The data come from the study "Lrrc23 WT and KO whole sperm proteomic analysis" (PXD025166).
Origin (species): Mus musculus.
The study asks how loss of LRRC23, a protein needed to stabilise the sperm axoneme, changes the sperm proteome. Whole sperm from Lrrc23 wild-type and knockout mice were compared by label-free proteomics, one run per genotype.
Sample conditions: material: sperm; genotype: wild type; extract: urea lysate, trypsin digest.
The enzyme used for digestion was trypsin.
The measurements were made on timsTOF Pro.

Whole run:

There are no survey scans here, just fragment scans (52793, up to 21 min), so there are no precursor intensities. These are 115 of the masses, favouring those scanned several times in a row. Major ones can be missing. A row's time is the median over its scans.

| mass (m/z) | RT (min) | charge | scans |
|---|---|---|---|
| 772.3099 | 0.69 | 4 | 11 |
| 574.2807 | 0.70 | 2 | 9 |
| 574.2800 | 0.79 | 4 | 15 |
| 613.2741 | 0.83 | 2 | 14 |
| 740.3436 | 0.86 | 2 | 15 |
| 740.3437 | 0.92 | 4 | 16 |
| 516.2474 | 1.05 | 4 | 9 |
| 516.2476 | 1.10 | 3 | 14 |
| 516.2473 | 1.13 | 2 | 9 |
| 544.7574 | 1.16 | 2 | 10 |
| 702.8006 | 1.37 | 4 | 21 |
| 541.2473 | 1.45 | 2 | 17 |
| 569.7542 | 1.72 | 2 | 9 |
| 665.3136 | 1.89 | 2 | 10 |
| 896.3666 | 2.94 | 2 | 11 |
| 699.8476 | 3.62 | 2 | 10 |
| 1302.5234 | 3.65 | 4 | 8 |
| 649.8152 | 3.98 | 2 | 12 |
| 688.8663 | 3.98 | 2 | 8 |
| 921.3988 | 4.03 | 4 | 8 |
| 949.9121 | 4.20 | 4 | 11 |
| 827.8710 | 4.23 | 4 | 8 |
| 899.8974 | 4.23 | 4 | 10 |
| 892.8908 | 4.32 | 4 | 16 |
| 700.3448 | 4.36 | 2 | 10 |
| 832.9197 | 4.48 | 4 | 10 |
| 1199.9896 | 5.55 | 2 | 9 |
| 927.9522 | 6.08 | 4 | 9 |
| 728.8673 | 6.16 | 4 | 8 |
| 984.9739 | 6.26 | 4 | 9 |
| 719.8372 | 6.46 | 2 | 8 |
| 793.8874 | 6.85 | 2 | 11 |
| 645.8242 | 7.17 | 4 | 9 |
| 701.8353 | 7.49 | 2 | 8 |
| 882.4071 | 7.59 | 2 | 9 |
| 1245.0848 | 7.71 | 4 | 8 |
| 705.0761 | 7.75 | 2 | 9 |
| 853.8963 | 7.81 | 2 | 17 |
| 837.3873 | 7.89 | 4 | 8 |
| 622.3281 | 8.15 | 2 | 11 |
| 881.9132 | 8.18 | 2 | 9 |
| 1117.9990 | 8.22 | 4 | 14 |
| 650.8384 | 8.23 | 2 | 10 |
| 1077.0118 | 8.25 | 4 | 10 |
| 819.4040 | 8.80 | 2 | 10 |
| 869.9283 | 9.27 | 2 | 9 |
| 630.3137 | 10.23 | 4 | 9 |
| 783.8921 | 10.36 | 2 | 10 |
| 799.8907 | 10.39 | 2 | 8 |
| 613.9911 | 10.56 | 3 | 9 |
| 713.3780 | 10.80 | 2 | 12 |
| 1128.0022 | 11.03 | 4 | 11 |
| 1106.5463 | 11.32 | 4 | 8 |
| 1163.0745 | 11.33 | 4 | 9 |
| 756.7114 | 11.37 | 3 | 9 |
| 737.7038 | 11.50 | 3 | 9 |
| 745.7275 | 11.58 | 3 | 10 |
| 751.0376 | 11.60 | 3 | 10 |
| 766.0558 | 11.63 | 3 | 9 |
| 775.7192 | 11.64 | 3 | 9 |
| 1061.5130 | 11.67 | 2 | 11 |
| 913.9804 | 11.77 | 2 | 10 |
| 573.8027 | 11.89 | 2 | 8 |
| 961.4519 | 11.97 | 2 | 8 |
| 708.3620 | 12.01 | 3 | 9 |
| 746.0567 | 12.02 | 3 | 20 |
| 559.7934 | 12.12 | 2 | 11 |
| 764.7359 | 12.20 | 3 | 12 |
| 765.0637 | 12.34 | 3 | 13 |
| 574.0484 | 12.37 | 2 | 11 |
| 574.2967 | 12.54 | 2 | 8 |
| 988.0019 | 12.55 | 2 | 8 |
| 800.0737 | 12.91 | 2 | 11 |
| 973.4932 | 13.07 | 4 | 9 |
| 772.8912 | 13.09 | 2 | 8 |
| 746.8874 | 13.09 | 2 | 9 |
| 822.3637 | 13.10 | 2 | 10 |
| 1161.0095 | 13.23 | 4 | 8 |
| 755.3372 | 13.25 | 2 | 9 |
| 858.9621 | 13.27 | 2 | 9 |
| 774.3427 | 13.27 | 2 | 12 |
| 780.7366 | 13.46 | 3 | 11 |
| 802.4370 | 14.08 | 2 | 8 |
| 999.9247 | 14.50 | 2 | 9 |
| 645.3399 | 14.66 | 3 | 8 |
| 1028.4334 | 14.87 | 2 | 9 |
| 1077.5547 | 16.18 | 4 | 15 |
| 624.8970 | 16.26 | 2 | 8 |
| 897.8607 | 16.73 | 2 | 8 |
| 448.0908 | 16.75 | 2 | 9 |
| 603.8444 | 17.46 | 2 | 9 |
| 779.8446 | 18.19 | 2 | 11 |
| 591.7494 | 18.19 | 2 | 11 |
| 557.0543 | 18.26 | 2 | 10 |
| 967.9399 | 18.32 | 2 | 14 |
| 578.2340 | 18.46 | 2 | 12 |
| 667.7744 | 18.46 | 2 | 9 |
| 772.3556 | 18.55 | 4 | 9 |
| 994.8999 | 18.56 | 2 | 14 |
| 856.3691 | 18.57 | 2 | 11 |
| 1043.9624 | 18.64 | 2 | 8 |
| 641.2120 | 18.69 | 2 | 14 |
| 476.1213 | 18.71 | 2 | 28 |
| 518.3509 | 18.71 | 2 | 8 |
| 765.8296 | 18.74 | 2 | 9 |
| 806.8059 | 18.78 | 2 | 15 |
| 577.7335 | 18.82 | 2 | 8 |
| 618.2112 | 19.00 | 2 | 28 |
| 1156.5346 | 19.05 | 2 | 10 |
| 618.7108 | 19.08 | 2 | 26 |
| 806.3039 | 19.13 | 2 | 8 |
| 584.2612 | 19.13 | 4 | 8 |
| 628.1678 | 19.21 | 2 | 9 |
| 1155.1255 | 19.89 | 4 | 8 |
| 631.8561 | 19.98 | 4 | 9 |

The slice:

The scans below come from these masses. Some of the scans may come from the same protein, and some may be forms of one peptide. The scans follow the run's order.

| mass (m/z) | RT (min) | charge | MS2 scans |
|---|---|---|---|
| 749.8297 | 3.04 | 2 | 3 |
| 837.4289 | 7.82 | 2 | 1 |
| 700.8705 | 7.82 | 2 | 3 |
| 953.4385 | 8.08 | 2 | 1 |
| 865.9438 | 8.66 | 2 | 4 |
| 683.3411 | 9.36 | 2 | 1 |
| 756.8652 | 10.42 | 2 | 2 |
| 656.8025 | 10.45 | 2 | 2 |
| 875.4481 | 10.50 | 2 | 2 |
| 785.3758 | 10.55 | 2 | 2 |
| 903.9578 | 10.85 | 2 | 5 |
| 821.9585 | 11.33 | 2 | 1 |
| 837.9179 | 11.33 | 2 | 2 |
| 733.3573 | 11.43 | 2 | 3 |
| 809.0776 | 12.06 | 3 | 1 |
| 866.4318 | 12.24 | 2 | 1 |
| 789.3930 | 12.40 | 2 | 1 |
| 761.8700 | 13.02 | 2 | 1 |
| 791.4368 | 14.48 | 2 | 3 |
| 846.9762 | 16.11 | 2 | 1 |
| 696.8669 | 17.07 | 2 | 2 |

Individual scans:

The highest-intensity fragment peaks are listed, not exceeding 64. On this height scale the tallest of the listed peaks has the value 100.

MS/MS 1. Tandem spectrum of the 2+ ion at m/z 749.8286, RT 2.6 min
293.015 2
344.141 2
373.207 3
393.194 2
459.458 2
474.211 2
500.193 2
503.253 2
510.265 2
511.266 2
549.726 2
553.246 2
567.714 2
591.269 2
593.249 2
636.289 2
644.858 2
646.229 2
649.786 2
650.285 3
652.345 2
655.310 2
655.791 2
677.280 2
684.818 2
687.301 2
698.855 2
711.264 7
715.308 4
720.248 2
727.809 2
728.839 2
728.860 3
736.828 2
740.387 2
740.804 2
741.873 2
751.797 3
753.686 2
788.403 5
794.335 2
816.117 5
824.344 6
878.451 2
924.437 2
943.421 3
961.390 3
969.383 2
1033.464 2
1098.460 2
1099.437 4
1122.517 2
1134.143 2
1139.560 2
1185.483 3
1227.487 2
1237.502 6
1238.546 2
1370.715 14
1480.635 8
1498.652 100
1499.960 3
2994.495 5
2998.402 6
Sequence: AEISHHISSC[+57.0215]DDK
Confidence in the match: strong
Explained peaks:
  711.26 y6
  824.34 y7 +I
  961.39 y8 +H
  1098.46 y9 +H
  549.73 y9++
  1185.48 y10 +S
  593.25 y10++
  649.79 y11++ +I
  788.40 b7
  1122.52 b10 +SSC[+57.0215]
  1237.50 b11 +D
  1498.65 precursor
  650.29 y11++ M+1

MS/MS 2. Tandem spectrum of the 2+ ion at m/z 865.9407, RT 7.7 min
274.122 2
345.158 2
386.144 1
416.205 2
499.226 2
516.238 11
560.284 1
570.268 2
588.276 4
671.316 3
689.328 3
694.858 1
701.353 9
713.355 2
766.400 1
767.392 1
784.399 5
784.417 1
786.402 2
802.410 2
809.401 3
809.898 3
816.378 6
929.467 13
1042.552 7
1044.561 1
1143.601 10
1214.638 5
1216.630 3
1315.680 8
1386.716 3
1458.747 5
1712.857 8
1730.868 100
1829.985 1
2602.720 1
Sequence: LC[+57.0215]AATATILDK[+57.0215]PEDR
Confidence in the match: strong
Explained peaks:
  516.24 y4
  701.35 y5 +K[+57.0215]
  816.38 y6 +D
  929.47 y7 +L
  1042.55 y8 +I
  1143.60 y9 +T
  1214.64 y10 +A
  1315.68 y11 +T
  1386.72 y12 +A
  809.40 y14++ +C[+57.0215]A
  274.12 b2 +LC[+57.0215]
  345.16 b3 +A
  588.28 b6 +ATA
  689.33 b7 +T
  802.41 b8 +I
  499.23 b5-H2O
  570.27 b6-H2O
  671.32 b7-H2O
  784.40 b8-H2O
  560.28 a6
  1730.87 precursor
  809.90 y14++ M+1

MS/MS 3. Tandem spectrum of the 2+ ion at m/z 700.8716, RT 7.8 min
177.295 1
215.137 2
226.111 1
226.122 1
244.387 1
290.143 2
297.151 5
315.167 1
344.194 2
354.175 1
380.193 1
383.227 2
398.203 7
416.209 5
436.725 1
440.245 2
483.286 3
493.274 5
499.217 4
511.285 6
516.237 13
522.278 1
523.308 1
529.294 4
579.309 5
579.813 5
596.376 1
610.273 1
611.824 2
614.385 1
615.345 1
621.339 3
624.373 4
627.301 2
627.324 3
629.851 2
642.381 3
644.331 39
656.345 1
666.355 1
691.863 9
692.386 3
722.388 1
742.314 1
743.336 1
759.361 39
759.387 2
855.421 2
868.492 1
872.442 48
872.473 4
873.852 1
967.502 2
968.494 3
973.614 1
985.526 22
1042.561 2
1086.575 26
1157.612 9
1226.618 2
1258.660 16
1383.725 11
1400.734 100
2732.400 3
Sequence: AATATILDKPEDR
Confidence in the match: very strong
Explained peaks:
  290.14 y2 +DR
  516.24 y4 +PE
  644.33 y5 +K
  759.36 y6 +D
  872.44 y7 +L
  436.73 y7++
  985.53 y8 +I
  493.27 y8++
  1086.58 y9 +T
  1157.61 y10 +A
  579.31 y10++
  1258.66 y11 +T
  315.17 b4
  416.21 b5 +T
  529.29 b6 +I
  642.38 b7 +L
  1226.62 b12
  499.22 y4-NH3
  627.30 y5-NH3
  855.42 y7-NH3
  968.49 y8-NH3
  656.35 y12-H2O++
  226.12 b3-H2O
  297.15 b4-H2O
  398.20 b5-H2O
  511.29 b6-H2O
  624.37 b7-H2O
  614.39 a7
  691.86 precursor-H2O++
  1400.73 precursor
  215.14 internal TI
  579.81 y10++ M+1

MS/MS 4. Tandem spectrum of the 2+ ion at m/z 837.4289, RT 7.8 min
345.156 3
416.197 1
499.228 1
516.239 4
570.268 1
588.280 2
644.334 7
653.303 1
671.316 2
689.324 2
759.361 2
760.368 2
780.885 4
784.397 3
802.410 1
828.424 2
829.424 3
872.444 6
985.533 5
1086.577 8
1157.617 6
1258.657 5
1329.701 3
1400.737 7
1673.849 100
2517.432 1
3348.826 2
Relative to scan 2, the neutral mass is about 57.02 Da lighter. The peaks in common include scan 2's b3, b6, b7, b8 and y4. Shifted by that mass: that scan's y5 to 644.33, y6 to 759.36, y7 to 872.44, y8 to 985.53, y9 to 1086.58.
Sequence: LC[+57.0215]AATATILDKPEDR
Confidence in the match: very strong
Explained peaks:
  516.24 y4
  644.33 y5 +K
  759.36 y6 +D
  872.44 y7 +L
  985.53 y8 +I
  1086.58 y9 +T
  1157.62 y10 +A
  1258.66 y11 +T
  1329.70 y12 +A
  1400.74 y13 +A
  780.89 y14++ +C[+57.0215]
  345.16 b3 +LC[+57.0215]A
  416.20 b4 +A
  588.28 b6 +TA
  689.32 b7 +T
  802.41 b8 +I
  499.23 b5-H2O
  570.27 b6-H2O
  671.32 b7-H2O
  784.40 b8-H2O
  828.42 precursor-H2O++
  1673.85 precursor

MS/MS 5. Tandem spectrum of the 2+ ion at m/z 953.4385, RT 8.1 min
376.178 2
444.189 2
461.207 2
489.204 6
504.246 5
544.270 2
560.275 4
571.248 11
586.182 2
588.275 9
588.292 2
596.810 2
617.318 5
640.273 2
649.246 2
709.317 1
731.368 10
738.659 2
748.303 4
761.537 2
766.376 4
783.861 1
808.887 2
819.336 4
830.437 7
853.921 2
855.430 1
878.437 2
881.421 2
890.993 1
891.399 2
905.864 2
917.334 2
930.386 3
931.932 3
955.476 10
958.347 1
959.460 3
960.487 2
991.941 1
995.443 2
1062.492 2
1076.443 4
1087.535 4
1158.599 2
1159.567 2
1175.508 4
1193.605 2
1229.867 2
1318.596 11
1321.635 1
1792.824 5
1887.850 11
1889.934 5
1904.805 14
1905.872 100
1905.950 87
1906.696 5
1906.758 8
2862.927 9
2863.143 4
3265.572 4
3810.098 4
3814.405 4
Sequence: [+57.0215]-GPNYVC[+57.0215]AQEVNLQNDK
Confidence in the match: moderate
Explained peaks:
  376.18 y3 +NDK
  504.25 y4 +Q
  617.32 y5 +L
  731.37 y6 +N
  830.44 y7 +V
  959.46 y8 +E
  1087.54 y9 +Q
  544.27 y9++
  1318.60 y11 +C[+57.0215]A
  489.20 b4
  588.28 b5 +V
  748.30 b6 +C[+57.0215]
  819.34 b7 +A
  1076.44 b9 +QE
  1175.51 b10 +V
  571.25 b5-NH3
  930.39 b8-NH3
  560.28 a5
  1905.87 precursor

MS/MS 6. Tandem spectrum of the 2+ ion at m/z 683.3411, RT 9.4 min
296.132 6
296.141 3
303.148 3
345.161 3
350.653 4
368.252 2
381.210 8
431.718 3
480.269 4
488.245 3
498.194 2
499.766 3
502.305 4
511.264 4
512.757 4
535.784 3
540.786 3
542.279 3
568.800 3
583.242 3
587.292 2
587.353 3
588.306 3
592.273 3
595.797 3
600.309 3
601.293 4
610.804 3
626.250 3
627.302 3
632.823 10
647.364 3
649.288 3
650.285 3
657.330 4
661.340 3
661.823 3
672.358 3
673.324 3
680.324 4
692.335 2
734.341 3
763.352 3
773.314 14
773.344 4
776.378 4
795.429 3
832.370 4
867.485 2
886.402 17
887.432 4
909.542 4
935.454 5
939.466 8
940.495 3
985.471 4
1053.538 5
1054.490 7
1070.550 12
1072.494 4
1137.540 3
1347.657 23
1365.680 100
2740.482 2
Sequence: TH[+57.0215]SDQFLVSFK
Confidence in the match: moderate
Explained peaks:
  381.21 y3 +SFK
  1070.55 y9
  535.78 y9++
  632.82 y10++ +H[+57.0215]
  296.13 b2 +TH[+57.0215]
  498.19 b4 +SD
  626.25 b5 +Q
  773.31 b6 +F
  886.40 b7 +L
  985.47 b8 +V
  1072.49 b9 +S
  1053.54 y9-NH3
  1054.49 b9-H2O
  601.29 b10-H2O++
  1365.68 precursor

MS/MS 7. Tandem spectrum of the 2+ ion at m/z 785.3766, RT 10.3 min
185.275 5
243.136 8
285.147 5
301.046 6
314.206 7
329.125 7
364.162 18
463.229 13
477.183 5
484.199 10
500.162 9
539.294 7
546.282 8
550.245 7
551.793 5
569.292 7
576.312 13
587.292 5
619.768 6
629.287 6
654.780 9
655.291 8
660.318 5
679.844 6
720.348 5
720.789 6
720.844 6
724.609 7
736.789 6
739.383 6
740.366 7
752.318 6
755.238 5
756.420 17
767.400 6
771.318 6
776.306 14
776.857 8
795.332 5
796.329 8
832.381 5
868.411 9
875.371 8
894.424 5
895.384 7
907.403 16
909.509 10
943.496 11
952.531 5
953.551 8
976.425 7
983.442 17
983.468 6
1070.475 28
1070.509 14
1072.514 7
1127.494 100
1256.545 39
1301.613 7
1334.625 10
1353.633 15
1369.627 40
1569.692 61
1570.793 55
Sequence: none found

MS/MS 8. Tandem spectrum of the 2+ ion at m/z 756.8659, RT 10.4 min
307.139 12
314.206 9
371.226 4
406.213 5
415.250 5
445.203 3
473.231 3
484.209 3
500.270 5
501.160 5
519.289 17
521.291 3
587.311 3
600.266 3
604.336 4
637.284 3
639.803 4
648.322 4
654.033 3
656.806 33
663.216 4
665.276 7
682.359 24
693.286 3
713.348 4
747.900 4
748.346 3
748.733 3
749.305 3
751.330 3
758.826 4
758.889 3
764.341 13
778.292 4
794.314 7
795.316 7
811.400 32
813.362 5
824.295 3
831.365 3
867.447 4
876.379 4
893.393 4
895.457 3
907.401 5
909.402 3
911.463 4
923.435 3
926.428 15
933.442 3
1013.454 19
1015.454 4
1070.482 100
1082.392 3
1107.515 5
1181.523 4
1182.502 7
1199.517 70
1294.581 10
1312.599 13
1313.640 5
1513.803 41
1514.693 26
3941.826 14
Sequence: SILEGSDEYLVC[+57.0215]K
Confidence in the match: very strong
Explained peaks:
  307.14 y2 +C[+57.0215]K
  406.21 y3 +V
  519.29 y4 +L
  682.36 y5 +Y
  811.40 y6 +E
  926.43 y7 +D
  1013.45 y8 +S
  1070.48 y9 +G
  1199.52 y10 +E
  600.27 y10++
  1312.60 y11 +L
  656.81 y11++
  713.35 y12++ +I
  314.21 b3 +SIL
  500.27 b5 +EG
  587.31 b6 +S
  831.37 b8 +DE
  1107.52 b10 +YL
  909.40 y7-NH3
  1181.52 y10-H2O
  1182.50 y10-NH3
  1294.58 y11-H2O
  813.36 b8-H2O
  748.35 precursor-NH3++

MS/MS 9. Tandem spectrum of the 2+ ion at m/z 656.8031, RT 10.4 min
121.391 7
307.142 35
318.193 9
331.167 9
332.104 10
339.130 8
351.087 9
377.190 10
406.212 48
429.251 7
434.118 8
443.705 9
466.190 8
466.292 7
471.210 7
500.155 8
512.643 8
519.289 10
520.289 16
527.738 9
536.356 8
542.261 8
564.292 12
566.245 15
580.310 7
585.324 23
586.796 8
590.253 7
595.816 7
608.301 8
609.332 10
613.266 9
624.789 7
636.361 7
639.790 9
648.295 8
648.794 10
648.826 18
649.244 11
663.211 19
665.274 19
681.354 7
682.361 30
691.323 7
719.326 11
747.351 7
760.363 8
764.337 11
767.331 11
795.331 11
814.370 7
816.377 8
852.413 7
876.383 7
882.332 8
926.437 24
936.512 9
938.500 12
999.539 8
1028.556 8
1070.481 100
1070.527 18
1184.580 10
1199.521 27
Compared with scan 8, this peptide measures about 200.13 Da lighter. The peaks in common include that scan's y2, y3, y4, y5, y7, y9 and y10.
Sequence: LEGSDEYLVC[+57.0215]K
Confidence in the match: very strong
Explained peaks:
  307.14 y2 +C[+57.0215]K
  406.21 y3 +V
  519.29 y4 +L
  682.36 y5 +Y
  926.44 y7 +DE
  1070.48 y9 +GS
  1199.52 y10 +E
  648.30 precursor-NH3++
  648.79 precursor-NH3++ M+1

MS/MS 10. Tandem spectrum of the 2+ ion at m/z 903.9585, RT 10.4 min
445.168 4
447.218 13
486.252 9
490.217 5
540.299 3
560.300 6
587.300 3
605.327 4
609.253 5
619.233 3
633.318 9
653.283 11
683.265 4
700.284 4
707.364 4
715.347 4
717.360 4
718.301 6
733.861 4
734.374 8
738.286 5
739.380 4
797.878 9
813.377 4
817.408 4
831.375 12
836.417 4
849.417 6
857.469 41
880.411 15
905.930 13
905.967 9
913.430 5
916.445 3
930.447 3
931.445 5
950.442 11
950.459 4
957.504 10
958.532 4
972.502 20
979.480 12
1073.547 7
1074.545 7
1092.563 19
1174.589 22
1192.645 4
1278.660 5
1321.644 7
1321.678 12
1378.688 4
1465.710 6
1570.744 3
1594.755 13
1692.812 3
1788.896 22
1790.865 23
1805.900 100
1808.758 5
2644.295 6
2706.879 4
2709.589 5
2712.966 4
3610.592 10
Sequence: LVESGFTTDPVTIE[+57.0215]NK
Confidence in the match: moderate
Explained peaks:
  447.22 y3 +E[+57.0215]NK
  560.30 y4 +I
  857.47 y7 +PVT
  972.50 y8 +D
  1073.55 y9 +T
  1174.59 y10 +T
  1321.68 y11 +F
  1378.69 y12 +G
  1465.71 y13 +S
  1594.76 y14 +E
  797.88 y14++
  486.25 b5
  633.32 b6 +F
  734.37 b7 +T
  950.44 b9 +TD
  817.41 b8-H2O
  605.33 a6
  1074.55 y9 M+1

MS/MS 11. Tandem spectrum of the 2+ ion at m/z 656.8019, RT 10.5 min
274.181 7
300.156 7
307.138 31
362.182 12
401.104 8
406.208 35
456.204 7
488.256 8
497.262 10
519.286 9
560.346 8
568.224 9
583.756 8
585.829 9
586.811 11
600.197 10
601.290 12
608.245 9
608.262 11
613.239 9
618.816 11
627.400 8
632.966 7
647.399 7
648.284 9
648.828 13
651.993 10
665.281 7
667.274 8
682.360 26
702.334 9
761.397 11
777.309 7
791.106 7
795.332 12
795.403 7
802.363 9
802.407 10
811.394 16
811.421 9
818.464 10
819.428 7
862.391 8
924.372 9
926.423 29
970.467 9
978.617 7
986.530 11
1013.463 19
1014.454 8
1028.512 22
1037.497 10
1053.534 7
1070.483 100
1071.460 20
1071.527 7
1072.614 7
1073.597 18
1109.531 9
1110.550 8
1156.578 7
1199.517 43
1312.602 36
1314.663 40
Same precursor as scan 9 and at about the same time. Recurring here: scan 9's y2, y3, y4, y5, y7, y9 and y10.
Sequence: LEGSDEYLVC[+57.0215]K
Confidence in the match: very strong
Explained peaks:
  307.14 y2 +C[+57.0215]K
  406.21 y3 +V
  519.29 y4 +L
  682.36 y5 +Y
  811.39 y6 +E
  926.42 y7 +D
  1013.46 y8 +S
  1070.48 y9 +G
  1199.52 y10 +E
  300.16 b3 +LEG
  613.24 b6-H2O
  648.28 precursor-NH3++
  1312.60 precursor

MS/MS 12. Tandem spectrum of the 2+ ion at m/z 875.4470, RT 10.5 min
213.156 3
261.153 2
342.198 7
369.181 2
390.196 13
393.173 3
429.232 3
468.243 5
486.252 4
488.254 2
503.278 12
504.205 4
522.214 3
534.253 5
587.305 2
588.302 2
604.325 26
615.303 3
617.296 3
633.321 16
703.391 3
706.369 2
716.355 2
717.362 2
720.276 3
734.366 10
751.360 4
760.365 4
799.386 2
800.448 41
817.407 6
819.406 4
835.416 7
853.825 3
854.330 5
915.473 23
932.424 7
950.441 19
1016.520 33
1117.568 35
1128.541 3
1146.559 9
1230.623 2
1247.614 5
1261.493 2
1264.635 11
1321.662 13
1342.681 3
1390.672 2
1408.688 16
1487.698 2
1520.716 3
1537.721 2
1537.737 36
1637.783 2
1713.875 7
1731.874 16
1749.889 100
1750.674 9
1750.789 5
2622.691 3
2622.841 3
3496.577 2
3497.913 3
Sequence: LVESGFTTDPVTIENK
Confidence in the match: very strong
Explained peaks:
  261.15 y2 +NK
  390.20 y3 +E
  503.28 y4 +I
  604.33 y5 +T
  703.39 y6 +V
  800.45 y7 +P
  915.47 y8 +D
  1016.52 y9 +T
  1117.57 y10 +T
  1264.64 y11 +F
  1321.66 y12 +G
  1408.69 y13 +S
  1537.74 y14 +E
  213.16 b2 +LV
  342.20 b3 +E
  429.23 b4 +S
  486.25 b5 +G
  633.32 b6 +F
  734.37 b7 +T
  835.42 b8 +T
  950.44 b9 +D
  1146.56 b11 +PV
  1247.61 b12 +T
  587.31 y5-NH3
  1390.67 y13-H2O
  1520.72 y14-NH3
  760.37 y14-H2O++
  468.24 b5-H2O
  615.30 b6-H2O
  716.36 b7-H2O
  817.41 b8-H2O
  932.42 b9-H2O
  1128.54 b11-H2O
  1342.68 b13-H2O
  706.37 a7
  1749.89 precursor
  393.17 internal SGFT

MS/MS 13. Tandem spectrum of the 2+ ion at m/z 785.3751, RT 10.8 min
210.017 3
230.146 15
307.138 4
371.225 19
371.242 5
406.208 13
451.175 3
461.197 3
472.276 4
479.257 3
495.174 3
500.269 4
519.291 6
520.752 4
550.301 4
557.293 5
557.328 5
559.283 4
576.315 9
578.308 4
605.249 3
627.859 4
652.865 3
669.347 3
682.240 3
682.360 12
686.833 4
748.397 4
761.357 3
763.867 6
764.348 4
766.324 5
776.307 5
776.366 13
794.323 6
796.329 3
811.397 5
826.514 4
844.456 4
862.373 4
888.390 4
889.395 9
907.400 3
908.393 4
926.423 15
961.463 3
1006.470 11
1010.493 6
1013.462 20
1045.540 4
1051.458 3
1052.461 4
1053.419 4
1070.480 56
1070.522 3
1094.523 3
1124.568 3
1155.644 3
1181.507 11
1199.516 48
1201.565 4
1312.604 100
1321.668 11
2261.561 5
Relative to scan 8, the neutral mass is about 57.02 Da heavier. Recurring here: scan 8's y4, y5, y6, y7, y8, y9, y10 and y11. Moved by the same mass: that scan's b3 to 371.23, b5 to 557.29, b8 to 888.39.
Sequence: [+57.0215]-SILEGSDEYLVC[+57.0215]K
Confidence in the match: moderate
Explained peaks:
  307.14 y2 +C[+57.0215]K
  406.21 y3 +V
  519.29 y4 +L
  682.36 y5 +Y
  811.40 y6 +E
  926.42 y7 +D
  1013.46 y8 +S
  1070.48 y9 +G
  1199.52 y10 +E
  1312.60 y11 +L
  371.23 b3 +[+57.0215]-SIL
  500.27 b4 +E
  557.29 b5 +G
  888.39 b8 +SDE
  1051.46 b9 +Y
  1052.46 y9-H2O
  1181.51 y10-H2O
  230.15 a2
  472.28 a4
  776.37 precursor-H2O++

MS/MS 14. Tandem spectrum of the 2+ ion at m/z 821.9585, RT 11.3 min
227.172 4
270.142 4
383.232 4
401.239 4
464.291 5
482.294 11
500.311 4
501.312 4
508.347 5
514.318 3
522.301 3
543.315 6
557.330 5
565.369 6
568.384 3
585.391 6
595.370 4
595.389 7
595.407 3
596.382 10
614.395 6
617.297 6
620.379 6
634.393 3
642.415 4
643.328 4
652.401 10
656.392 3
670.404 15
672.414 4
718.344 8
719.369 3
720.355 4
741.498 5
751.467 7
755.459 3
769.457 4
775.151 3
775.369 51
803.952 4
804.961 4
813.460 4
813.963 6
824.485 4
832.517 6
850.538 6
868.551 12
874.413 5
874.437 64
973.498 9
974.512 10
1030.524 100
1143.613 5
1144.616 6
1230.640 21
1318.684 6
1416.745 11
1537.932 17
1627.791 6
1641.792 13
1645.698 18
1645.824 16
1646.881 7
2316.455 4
Sequence: LLVSSIGVVGTAEQNR
Confidence in the match: very strong
Explained peaks:
  617.30 y5
  718.34 y6 +T
  775.37 y7 +G
  874.44 y8 +V
  973.50 y9 +V
  1030.52 y10 +G
  1143.61 y11 +I
  1230.64 y12 +S
  1416.75 y14 +VS
  227.17 b2 +LL
  500.31 b5 +VSS
  670.40 b7 +IG
  868.55 b9 +VV
  482.29 b5-H2O
  595.39 b6-H2O
  652.40 b7-H2O
  751.47 b8-H2O
  850.54 b9-H2O
  642.42 a7
  813.46 precursor-NH3++
  813.96 precursor-NH3++ M+1
  1144.62 y11 M+1

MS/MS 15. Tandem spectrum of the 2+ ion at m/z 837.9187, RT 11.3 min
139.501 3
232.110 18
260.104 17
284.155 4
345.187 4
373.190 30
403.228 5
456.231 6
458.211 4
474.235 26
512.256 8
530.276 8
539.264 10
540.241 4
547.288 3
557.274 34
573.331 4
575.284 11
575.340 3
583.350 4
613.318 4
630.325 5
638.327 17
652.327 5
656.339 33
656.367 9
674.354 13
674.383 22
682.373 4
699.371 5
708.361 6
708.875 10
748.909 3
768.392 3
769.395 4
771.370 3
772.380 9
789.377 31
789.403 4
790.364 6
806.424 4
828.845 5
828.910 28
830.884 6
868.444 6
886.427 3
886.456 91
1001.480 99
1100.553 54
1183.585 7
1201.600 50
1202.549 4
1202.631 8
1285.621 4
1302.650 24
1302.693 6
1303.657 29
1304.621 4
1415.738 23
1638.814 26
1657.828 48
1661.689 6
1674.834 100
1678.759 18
Sequence: C[+57.0215]VLTTVDPDTGIIDR
Confidence in the match: very strong
Explained peaks:
  403.23 y3 +IDR
  573.33 y5 +GI
  674.38 y6 +T
  789.40 y7 +D
  886.46 y8 +P
  1100.55 y10 +VD
  1201.60 y11 +T
  1302.65 y12 +T
  1415.74 y13 +L
  708.36 y13++
  260.10 b2 +C[+57.0215]V
  373.19 b3 +L
  474.24 b4 +T
  575.28 b5 +T
  674.35 b6 +V
  789.38 b7 +D
  886.43 b8 +P
  656.37 y6-H2O
  772.38 y7-NH3
  868.44 y8-H2O
  1183.59 y11-H2O
  1285.62 y12-NH3
  699.37 y13-H2O++
  748.91 y14-H2O++
  456.23 b4-H2O
  557.27 b5-H2O
  656.34 b6-H2O
  771.37 b7-H2O
  232.11 a2
  547.29 a5
  828.91 precursor-H2O++
  1674.83 precursor
  1303.66 y12 M+1

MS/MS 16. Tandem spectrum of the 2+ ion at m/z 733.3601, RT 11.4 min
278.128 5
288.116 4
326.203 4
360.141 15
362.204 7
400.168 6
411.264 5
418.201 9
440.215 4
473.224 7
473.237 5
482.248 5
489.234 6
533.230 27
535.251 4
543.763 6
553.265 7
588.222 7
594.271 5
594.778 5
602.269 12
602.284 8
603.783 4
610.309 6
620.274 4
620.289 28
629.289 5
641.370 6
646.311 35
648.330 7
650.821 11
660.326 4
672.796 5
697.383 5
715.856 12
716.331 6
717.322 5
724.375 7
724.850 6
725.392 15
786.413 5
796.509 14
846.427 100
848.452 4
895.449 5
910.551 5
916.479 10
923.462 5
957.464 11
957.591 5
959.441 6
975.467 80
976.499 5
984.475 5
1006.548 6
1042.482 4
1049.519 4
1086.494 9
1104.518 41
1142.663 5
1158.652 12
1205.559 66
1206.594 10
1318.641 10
Sequence: FLTEELSLDQDR
Confidence in the match: very strong
Explained peaks:
  418.20 y3 +QDR
  533.23 y4 +D
  646.31 y5 +L
  846.43 y7 +LS
  975.47 y8 +E
  1104.52 y9 +E
  1205.56 y10 +T
  1318.64 y11 +L
  362.20 b3 +FLT
  620.29 b5 +EE
  629.29 y5-NH3
  957.46 y8-H2O
  1086.49 y9-H2O
  594.27 y10-H2O++
  650.82 y11-H2O++
  473.24 b4-H2O
  602.28 b5-H2O
  724.85 precursor-NH3++
  360.14 internal TEE
  473.22 internal LTEE

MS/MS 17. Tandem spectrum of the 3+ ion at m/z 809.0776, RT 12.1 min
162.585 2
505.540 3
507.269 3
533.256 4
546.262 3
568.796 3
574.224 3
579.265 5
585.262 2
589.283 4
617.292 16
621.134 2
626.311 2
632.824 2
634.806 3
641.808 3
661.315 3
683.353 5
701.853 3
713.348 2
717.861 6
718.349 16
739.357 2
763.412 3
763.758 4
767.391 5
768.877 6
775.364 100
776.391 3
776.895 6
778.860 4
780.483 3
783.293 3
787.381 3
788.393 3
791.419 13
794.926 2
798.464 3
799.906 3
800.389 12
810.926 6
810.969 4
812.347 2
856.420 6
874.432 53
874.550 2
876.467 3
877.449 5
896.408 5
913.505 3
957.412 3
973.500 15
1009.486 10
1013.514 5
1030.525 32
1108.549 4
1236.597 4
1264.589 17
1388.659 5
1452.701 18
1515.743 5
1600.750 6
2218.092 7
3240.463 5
Against scan 14, the neutral mass is about 782.31 Da heavier. The peaks in common include scan 14's y5, y6, y7, y8, y9 and y10. Shifted by that mass: scan 14's b2 to 1009.49 (b9 here), b7 to 1452.70 (b14 here).
Sequence: STEPC[+57.0215]AHLLVSSIGVVGTAEQNR
Confidence in the match: very strong
Explained peaks:
  546.26 y4
  617.29 y5 +A
  718.35 y6 +T
  775.36 y7 +G
  874.43 y8 +V
  973.50 y9 +V
  1030.53 y10 +G
  896.41 b8
  1009.49 b9 +L
  1108.55 b10 +V
  641.81 b12++ +SS
  1452.70 b14 +IG
  776.39 b15++ +V
  856.42 y8-H2O
  1013.51 y10-NH3
  589.28 b11-H2O++
  1264.59 b12-H2O
  717.86 b14-H2O++
  767.39 b15-H2O++
  579.27 internal PC[+57.0215]AHL

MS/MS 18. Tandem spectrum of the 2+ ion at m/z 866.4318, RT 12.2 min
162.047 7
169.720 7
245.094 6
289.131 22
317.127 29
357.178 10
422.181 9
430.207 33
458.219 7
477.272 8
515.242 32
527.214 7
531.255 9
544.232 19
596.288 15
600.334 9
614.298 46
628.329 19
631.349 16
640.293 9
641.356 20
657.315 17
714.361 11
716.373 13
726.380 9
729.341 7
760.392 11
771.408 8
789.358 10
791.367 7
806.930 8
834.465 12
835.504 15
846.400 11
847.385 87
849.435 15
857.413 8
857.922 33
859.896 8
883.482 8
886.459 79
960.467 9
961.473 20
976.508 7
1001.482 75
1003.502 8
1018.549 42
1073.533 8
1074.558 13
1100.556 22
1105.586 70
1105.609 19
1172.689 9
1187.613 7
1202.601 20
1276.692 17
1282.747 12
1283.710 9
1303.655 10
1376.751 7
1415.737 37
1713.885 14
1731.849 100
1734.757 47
Sequence: [+57.0215]-C[+57.0215]VLTTVDPDTGIIDR
Confidence in the match: weak
Explained peaks:
  886.46 y8
  1001.48 y9 +D
  1100.56 y10 +V
  1415.74 y13 +LTT
  317.13 b2 +[+57.0215]-C[+57.0215]V
  430.21 b3 +L
  531.26 b4 +T
  846.40 b7 +TVD
  771.41 y7-H2O
  614.30 b5-H2O
  289.13 a2
  857.41 precursor-H2O++
  857.92 precursor-NH3++
  1731.85 precursor

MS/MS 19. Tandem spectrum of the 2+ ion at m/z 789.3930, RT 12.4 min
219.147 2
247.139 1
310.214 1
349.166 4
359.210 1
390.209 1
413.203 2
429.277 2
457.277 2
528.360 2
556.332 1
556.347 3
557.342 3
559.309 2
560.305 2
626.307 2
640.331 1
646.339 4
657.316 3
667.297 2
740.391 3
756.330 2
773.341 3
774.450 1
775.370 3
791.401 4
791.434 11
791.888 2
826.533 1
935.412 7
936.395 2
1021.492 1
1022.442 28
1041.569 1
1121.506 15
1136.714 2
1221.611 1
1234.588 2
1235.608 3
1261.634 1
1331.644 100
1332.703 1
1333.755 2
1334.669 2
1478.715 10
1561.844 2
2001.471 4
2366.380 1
Sequence: VFPLVSC[+57.0215]ESPLSDK
Confidence in the match: very strong
Explained peaks:
  349.17 y3 +SDK
  559.31 y5 +PL
  646.34 y6 +S
  775.37 y7 +E
  935.41 y8 +C[+57.0215]
  1022.44 y9 +S
  1121.51 y10 +V
  1234.59 y11 +L
  1331.64 y12 +P
  1478.72 y13 +F
  247.14 b2 +VF
  457.28 b4 +PL
  556.35 b5 +V
  657.32 y12-H2O++
  219.15 a2
  413.20 internal PLSD

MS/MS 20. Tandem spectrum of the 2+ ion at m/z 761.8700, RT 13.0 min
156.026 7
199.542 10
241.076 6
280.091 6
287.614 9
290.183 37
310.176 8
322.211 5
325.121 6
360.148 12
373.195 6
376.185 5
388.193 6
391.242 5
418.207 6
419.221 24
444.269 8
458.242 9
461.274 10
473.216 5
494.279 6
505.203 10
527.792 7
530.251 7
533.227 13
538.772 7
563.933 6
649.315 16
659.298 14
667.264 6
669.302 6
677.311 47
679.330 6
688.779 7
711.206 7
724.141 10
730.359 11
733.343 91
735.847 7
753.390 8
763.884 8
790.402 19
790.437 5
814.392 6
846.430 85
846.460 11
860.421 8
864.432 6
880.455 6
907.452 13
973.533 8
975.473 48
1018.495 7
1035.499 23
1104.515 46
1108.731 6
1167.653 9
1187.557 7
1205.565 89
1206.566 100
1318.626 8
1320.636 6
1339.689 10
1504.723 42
Against scan 16, the neutral mass is about 57.02 Da heavier. Recurring here: scan 16's y3, y4, y7, y8, y9, y10 and y11. Shifted by that mass: scan 16's b3 to 419.22, b5 to 677.31.
Sequence: [+57.0215]-FLTEELSLDQDR
Confidence in the match: strong
Explained peaks:
  418.21 y3 +QDR
  533.23 y4 +D
  733.34 y6 +SL
  846.43 y7 +L
  975.47 y8 +E
  1104.52 y9 +E
  1205.57 y10 +T
  1318.63 y11 +L
  419.22 b3 +[+57.0215]-FLT
  677.31 b5 +EE
  790.40 b6 +L
  1187.56 y10-H2O
  530.25 b4-H2O
  659.30 b5-H2O
  290.18 a2
  391.24 a3
  649.32 a5
  1206.57 y10 M+1

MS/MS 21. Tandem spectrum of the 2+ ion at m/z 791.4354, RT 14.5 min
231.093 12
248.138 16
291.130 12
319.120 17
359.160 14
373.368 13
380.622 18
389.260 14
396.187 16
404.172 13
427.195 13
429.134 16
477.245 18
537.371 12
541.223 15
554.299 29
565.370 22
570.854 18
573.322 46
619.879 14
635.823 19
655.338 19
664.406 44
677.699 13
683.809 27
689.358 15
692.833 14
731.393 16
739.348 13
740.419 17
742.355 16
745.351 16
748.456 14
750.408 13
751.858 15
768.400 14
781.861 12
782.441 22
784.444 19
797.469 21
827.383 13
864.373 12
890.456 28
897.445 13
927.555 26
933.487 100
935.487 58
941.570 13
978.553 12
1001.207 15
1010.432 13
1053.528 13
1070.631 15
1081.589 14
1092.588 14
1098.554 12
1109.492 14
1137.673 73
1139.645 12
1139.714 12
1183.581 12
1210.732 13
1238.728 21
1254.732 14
Sequence: DVETPLLQITVPEK
Confidence in the match: strong
Explained peaks:
  573.32 y5
  927.56 y8 +LQI
  1137.67 y10 +PL
  1238.73 y11 +T
  619.88 y11++
  655.34 b6
  768.40 b7 +L
  750.41 b7-H2O
  1092.59 b10-H2O
  740.42 a7
  782.44 precursor-H2O++
  565.37 internal PLLQI

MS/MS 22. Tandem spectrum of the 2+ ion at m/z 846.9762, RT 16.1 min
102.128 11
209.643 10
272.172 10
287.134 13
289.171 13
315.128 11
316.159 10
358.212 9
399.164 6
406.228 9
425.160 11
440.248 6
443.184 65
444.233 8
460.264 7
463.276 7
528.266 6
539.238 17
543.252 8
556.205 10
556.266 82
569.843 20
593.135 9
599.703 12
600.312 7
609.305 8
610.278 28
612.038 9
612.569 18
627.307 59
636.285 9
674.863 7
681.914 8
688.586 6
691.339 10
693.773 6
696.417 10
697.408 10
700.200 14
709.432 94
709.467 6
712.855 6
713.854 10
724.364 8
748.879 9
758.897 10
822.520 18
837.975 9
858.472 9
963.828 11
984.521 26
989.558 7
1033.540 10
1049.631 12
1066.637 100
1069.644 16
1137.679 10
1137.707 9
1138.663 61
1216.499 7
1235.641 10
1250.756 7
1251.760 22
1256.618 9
Sequence: [+57.0215]-AGEQLAPFLPQLVPR
Confidence in the match: weak
Not ruled out: AGE[+57.0215]QLAPFLPQLVPR - very weak
Positional isomers that this scan does not fully resolve.
Explained peaks (first sequence):
  272.17 y2 +PR
  709.43 y6
  822.52 y7 +L
  1066.64 y9 +PF
  1137.68 y10 +A
  1250.76 y11 +L
  315.13 b3 +[+57.0215]-AGE
  443.18 b4 +Q
  556.27 b5 +L
  627.31 b6 +A
  724.36 b7 +P
  984.52 b9 +FL
  1049.63 y9-NH3
  539.24 b5-NH3
  609.31 b6-H2O
  610.28 b6-NH3
  287.13 a3
  837.98 precursor-H2O++
  358.21 internal PFL

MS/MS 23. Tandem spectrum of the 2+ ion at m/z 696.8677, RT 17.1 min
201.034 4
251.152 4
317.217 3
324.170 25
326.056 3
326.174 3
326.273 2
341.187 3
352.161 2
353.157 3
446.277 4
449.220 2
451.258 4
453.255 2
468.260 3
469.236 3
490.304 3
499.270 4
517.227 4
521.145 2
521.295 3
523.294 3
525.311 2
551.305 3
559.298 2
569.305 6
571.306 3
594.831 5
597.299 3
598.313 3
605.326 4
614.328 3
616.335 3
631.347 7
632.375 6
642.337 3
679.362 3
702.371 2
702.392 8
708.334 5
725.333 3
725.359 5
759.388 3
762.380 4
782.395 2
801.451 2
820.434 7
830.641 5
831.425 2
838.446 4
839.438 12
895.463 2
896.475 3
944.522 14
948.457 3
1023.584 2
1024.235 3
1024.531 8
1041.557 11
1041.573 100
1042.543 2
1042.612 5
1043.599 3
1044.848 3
Sequence: [+57.0215]-FFPLEAWQIGK
Confidence in the match: strong
Explained peaks:
  317.22 y3 +IGK
  631.35 y5 +WQ
  702.39 y6 +A
  831.43 y7 +E
  944.52 y8 +L
  1041.57 y9 +P
  521.30 y9++
  594.83 y10++ +F
  352.16 b2 +[+57.0215]-FF
  449.22 b3 +P
  762.38 b6 +LEA
  948.46 b7 +W
  614.33 y5-NH3
  1024.53 y9-NH3
  324.17 a2
  597.30 internal PLEAW
  725.36 internal PLEAWQ

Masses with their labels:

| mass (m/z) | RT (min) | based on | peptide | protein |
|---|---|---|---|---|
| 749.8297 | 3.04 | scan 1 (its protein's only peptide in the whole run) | AEISHHISSC[+57.0215]DDK | Gtsf1 (rests on one peptide) |
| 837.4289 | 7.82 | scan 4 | LC[+57.0215]AATATILDKPEDR | Ddt |
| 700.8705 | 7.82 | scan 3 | AATATILDKPEDR | Ddt |
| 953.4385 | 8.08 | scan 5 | [+57.0215]-GPNYVC[+57.0215]AQEVNLQNDK (uncertain) | Adam3, if the peptide is right |
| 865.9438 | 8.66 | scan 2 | LC[+57.0215]AATATILDK[+57.0215]PEDR | Ddt |
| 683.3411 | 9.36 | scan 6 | TH[+57.0215]SDQFLVSFK (uncertain) | Atp5f1c, if the peptide is right |
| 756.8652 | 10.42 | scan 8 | SILEGSDEYLVC[+57.0215]K | Ighm |
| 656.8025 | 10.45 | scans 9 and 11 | LEGSDEYLVC[+57.0215]K | Ighm |
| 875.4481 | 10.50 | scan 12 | LVESGFTTDPVTIENK | Ighm |
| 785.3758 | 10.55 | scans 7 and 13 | [+57.0215]-SILEGSDEYLVC[+57.0215]K (uncertain) | Ighm, if the peptide is right |
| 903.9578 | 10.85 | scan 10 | LVESGFTTDPVTIE[+57.0215]NK (uncertain) | Ighm, if the peptide is right |
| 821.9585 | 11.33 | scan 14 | LLVSSIGVVGTAEQNR | Ddt |
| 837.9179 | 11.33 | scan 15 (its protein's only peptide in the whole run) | C[+57.0215]VLTTVDPDTGIIDR | Mtarc2 (rests on one peptide) |
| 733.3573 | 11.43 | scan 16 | FLTEELSLDQDR | Ddt |
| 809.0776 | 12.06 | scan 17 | STEPC[+57.0215]AHLLVSSIGVVGTAEQNR | Ddt |
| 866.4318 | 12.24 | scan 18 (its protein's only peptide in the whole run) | [+57.0215]-C[+57.0215]VLTTVDPDTGIIDR (only a guess) | Mtarc2, if the peptide is right (rests on one peptide) |
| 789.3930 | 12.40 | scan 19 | VFPLVSC[+57.0215]ESPLSDK | Ighm |
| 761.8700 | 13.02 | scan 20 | [+57.0215]-FLTEELSLDQDR | Ddt |
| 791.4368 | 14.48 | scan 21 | DVETPLLQITVPEK | Adam3 |
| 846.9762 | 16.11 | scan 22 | [+57.0215]-AGEQLAPFLPQLVPR (uncertain) | Ecpas, if the peptide is right |
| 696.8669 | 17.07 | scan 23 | [+57.0215]-FFPLEAWQIGK | Ddt |

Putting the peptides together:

- Scans 2, 3, 4, 14, 16, 17, 20 and 23: 6 peptides of D-dopachrome decarboxylase (Ddt, O35215). These scans cover residues 23-37, 53-75, 84-95 and 100-110 of its 118 residues.
- Scans 8, 9, 11, 12 and 19: 4 peptides of Immunoglobulin heavy constant mu (Ighm, P01872). These scans cover residues 7-20, 77-89 and 155-170 of its 454 residues. Scans 10 and 13 may belong here too.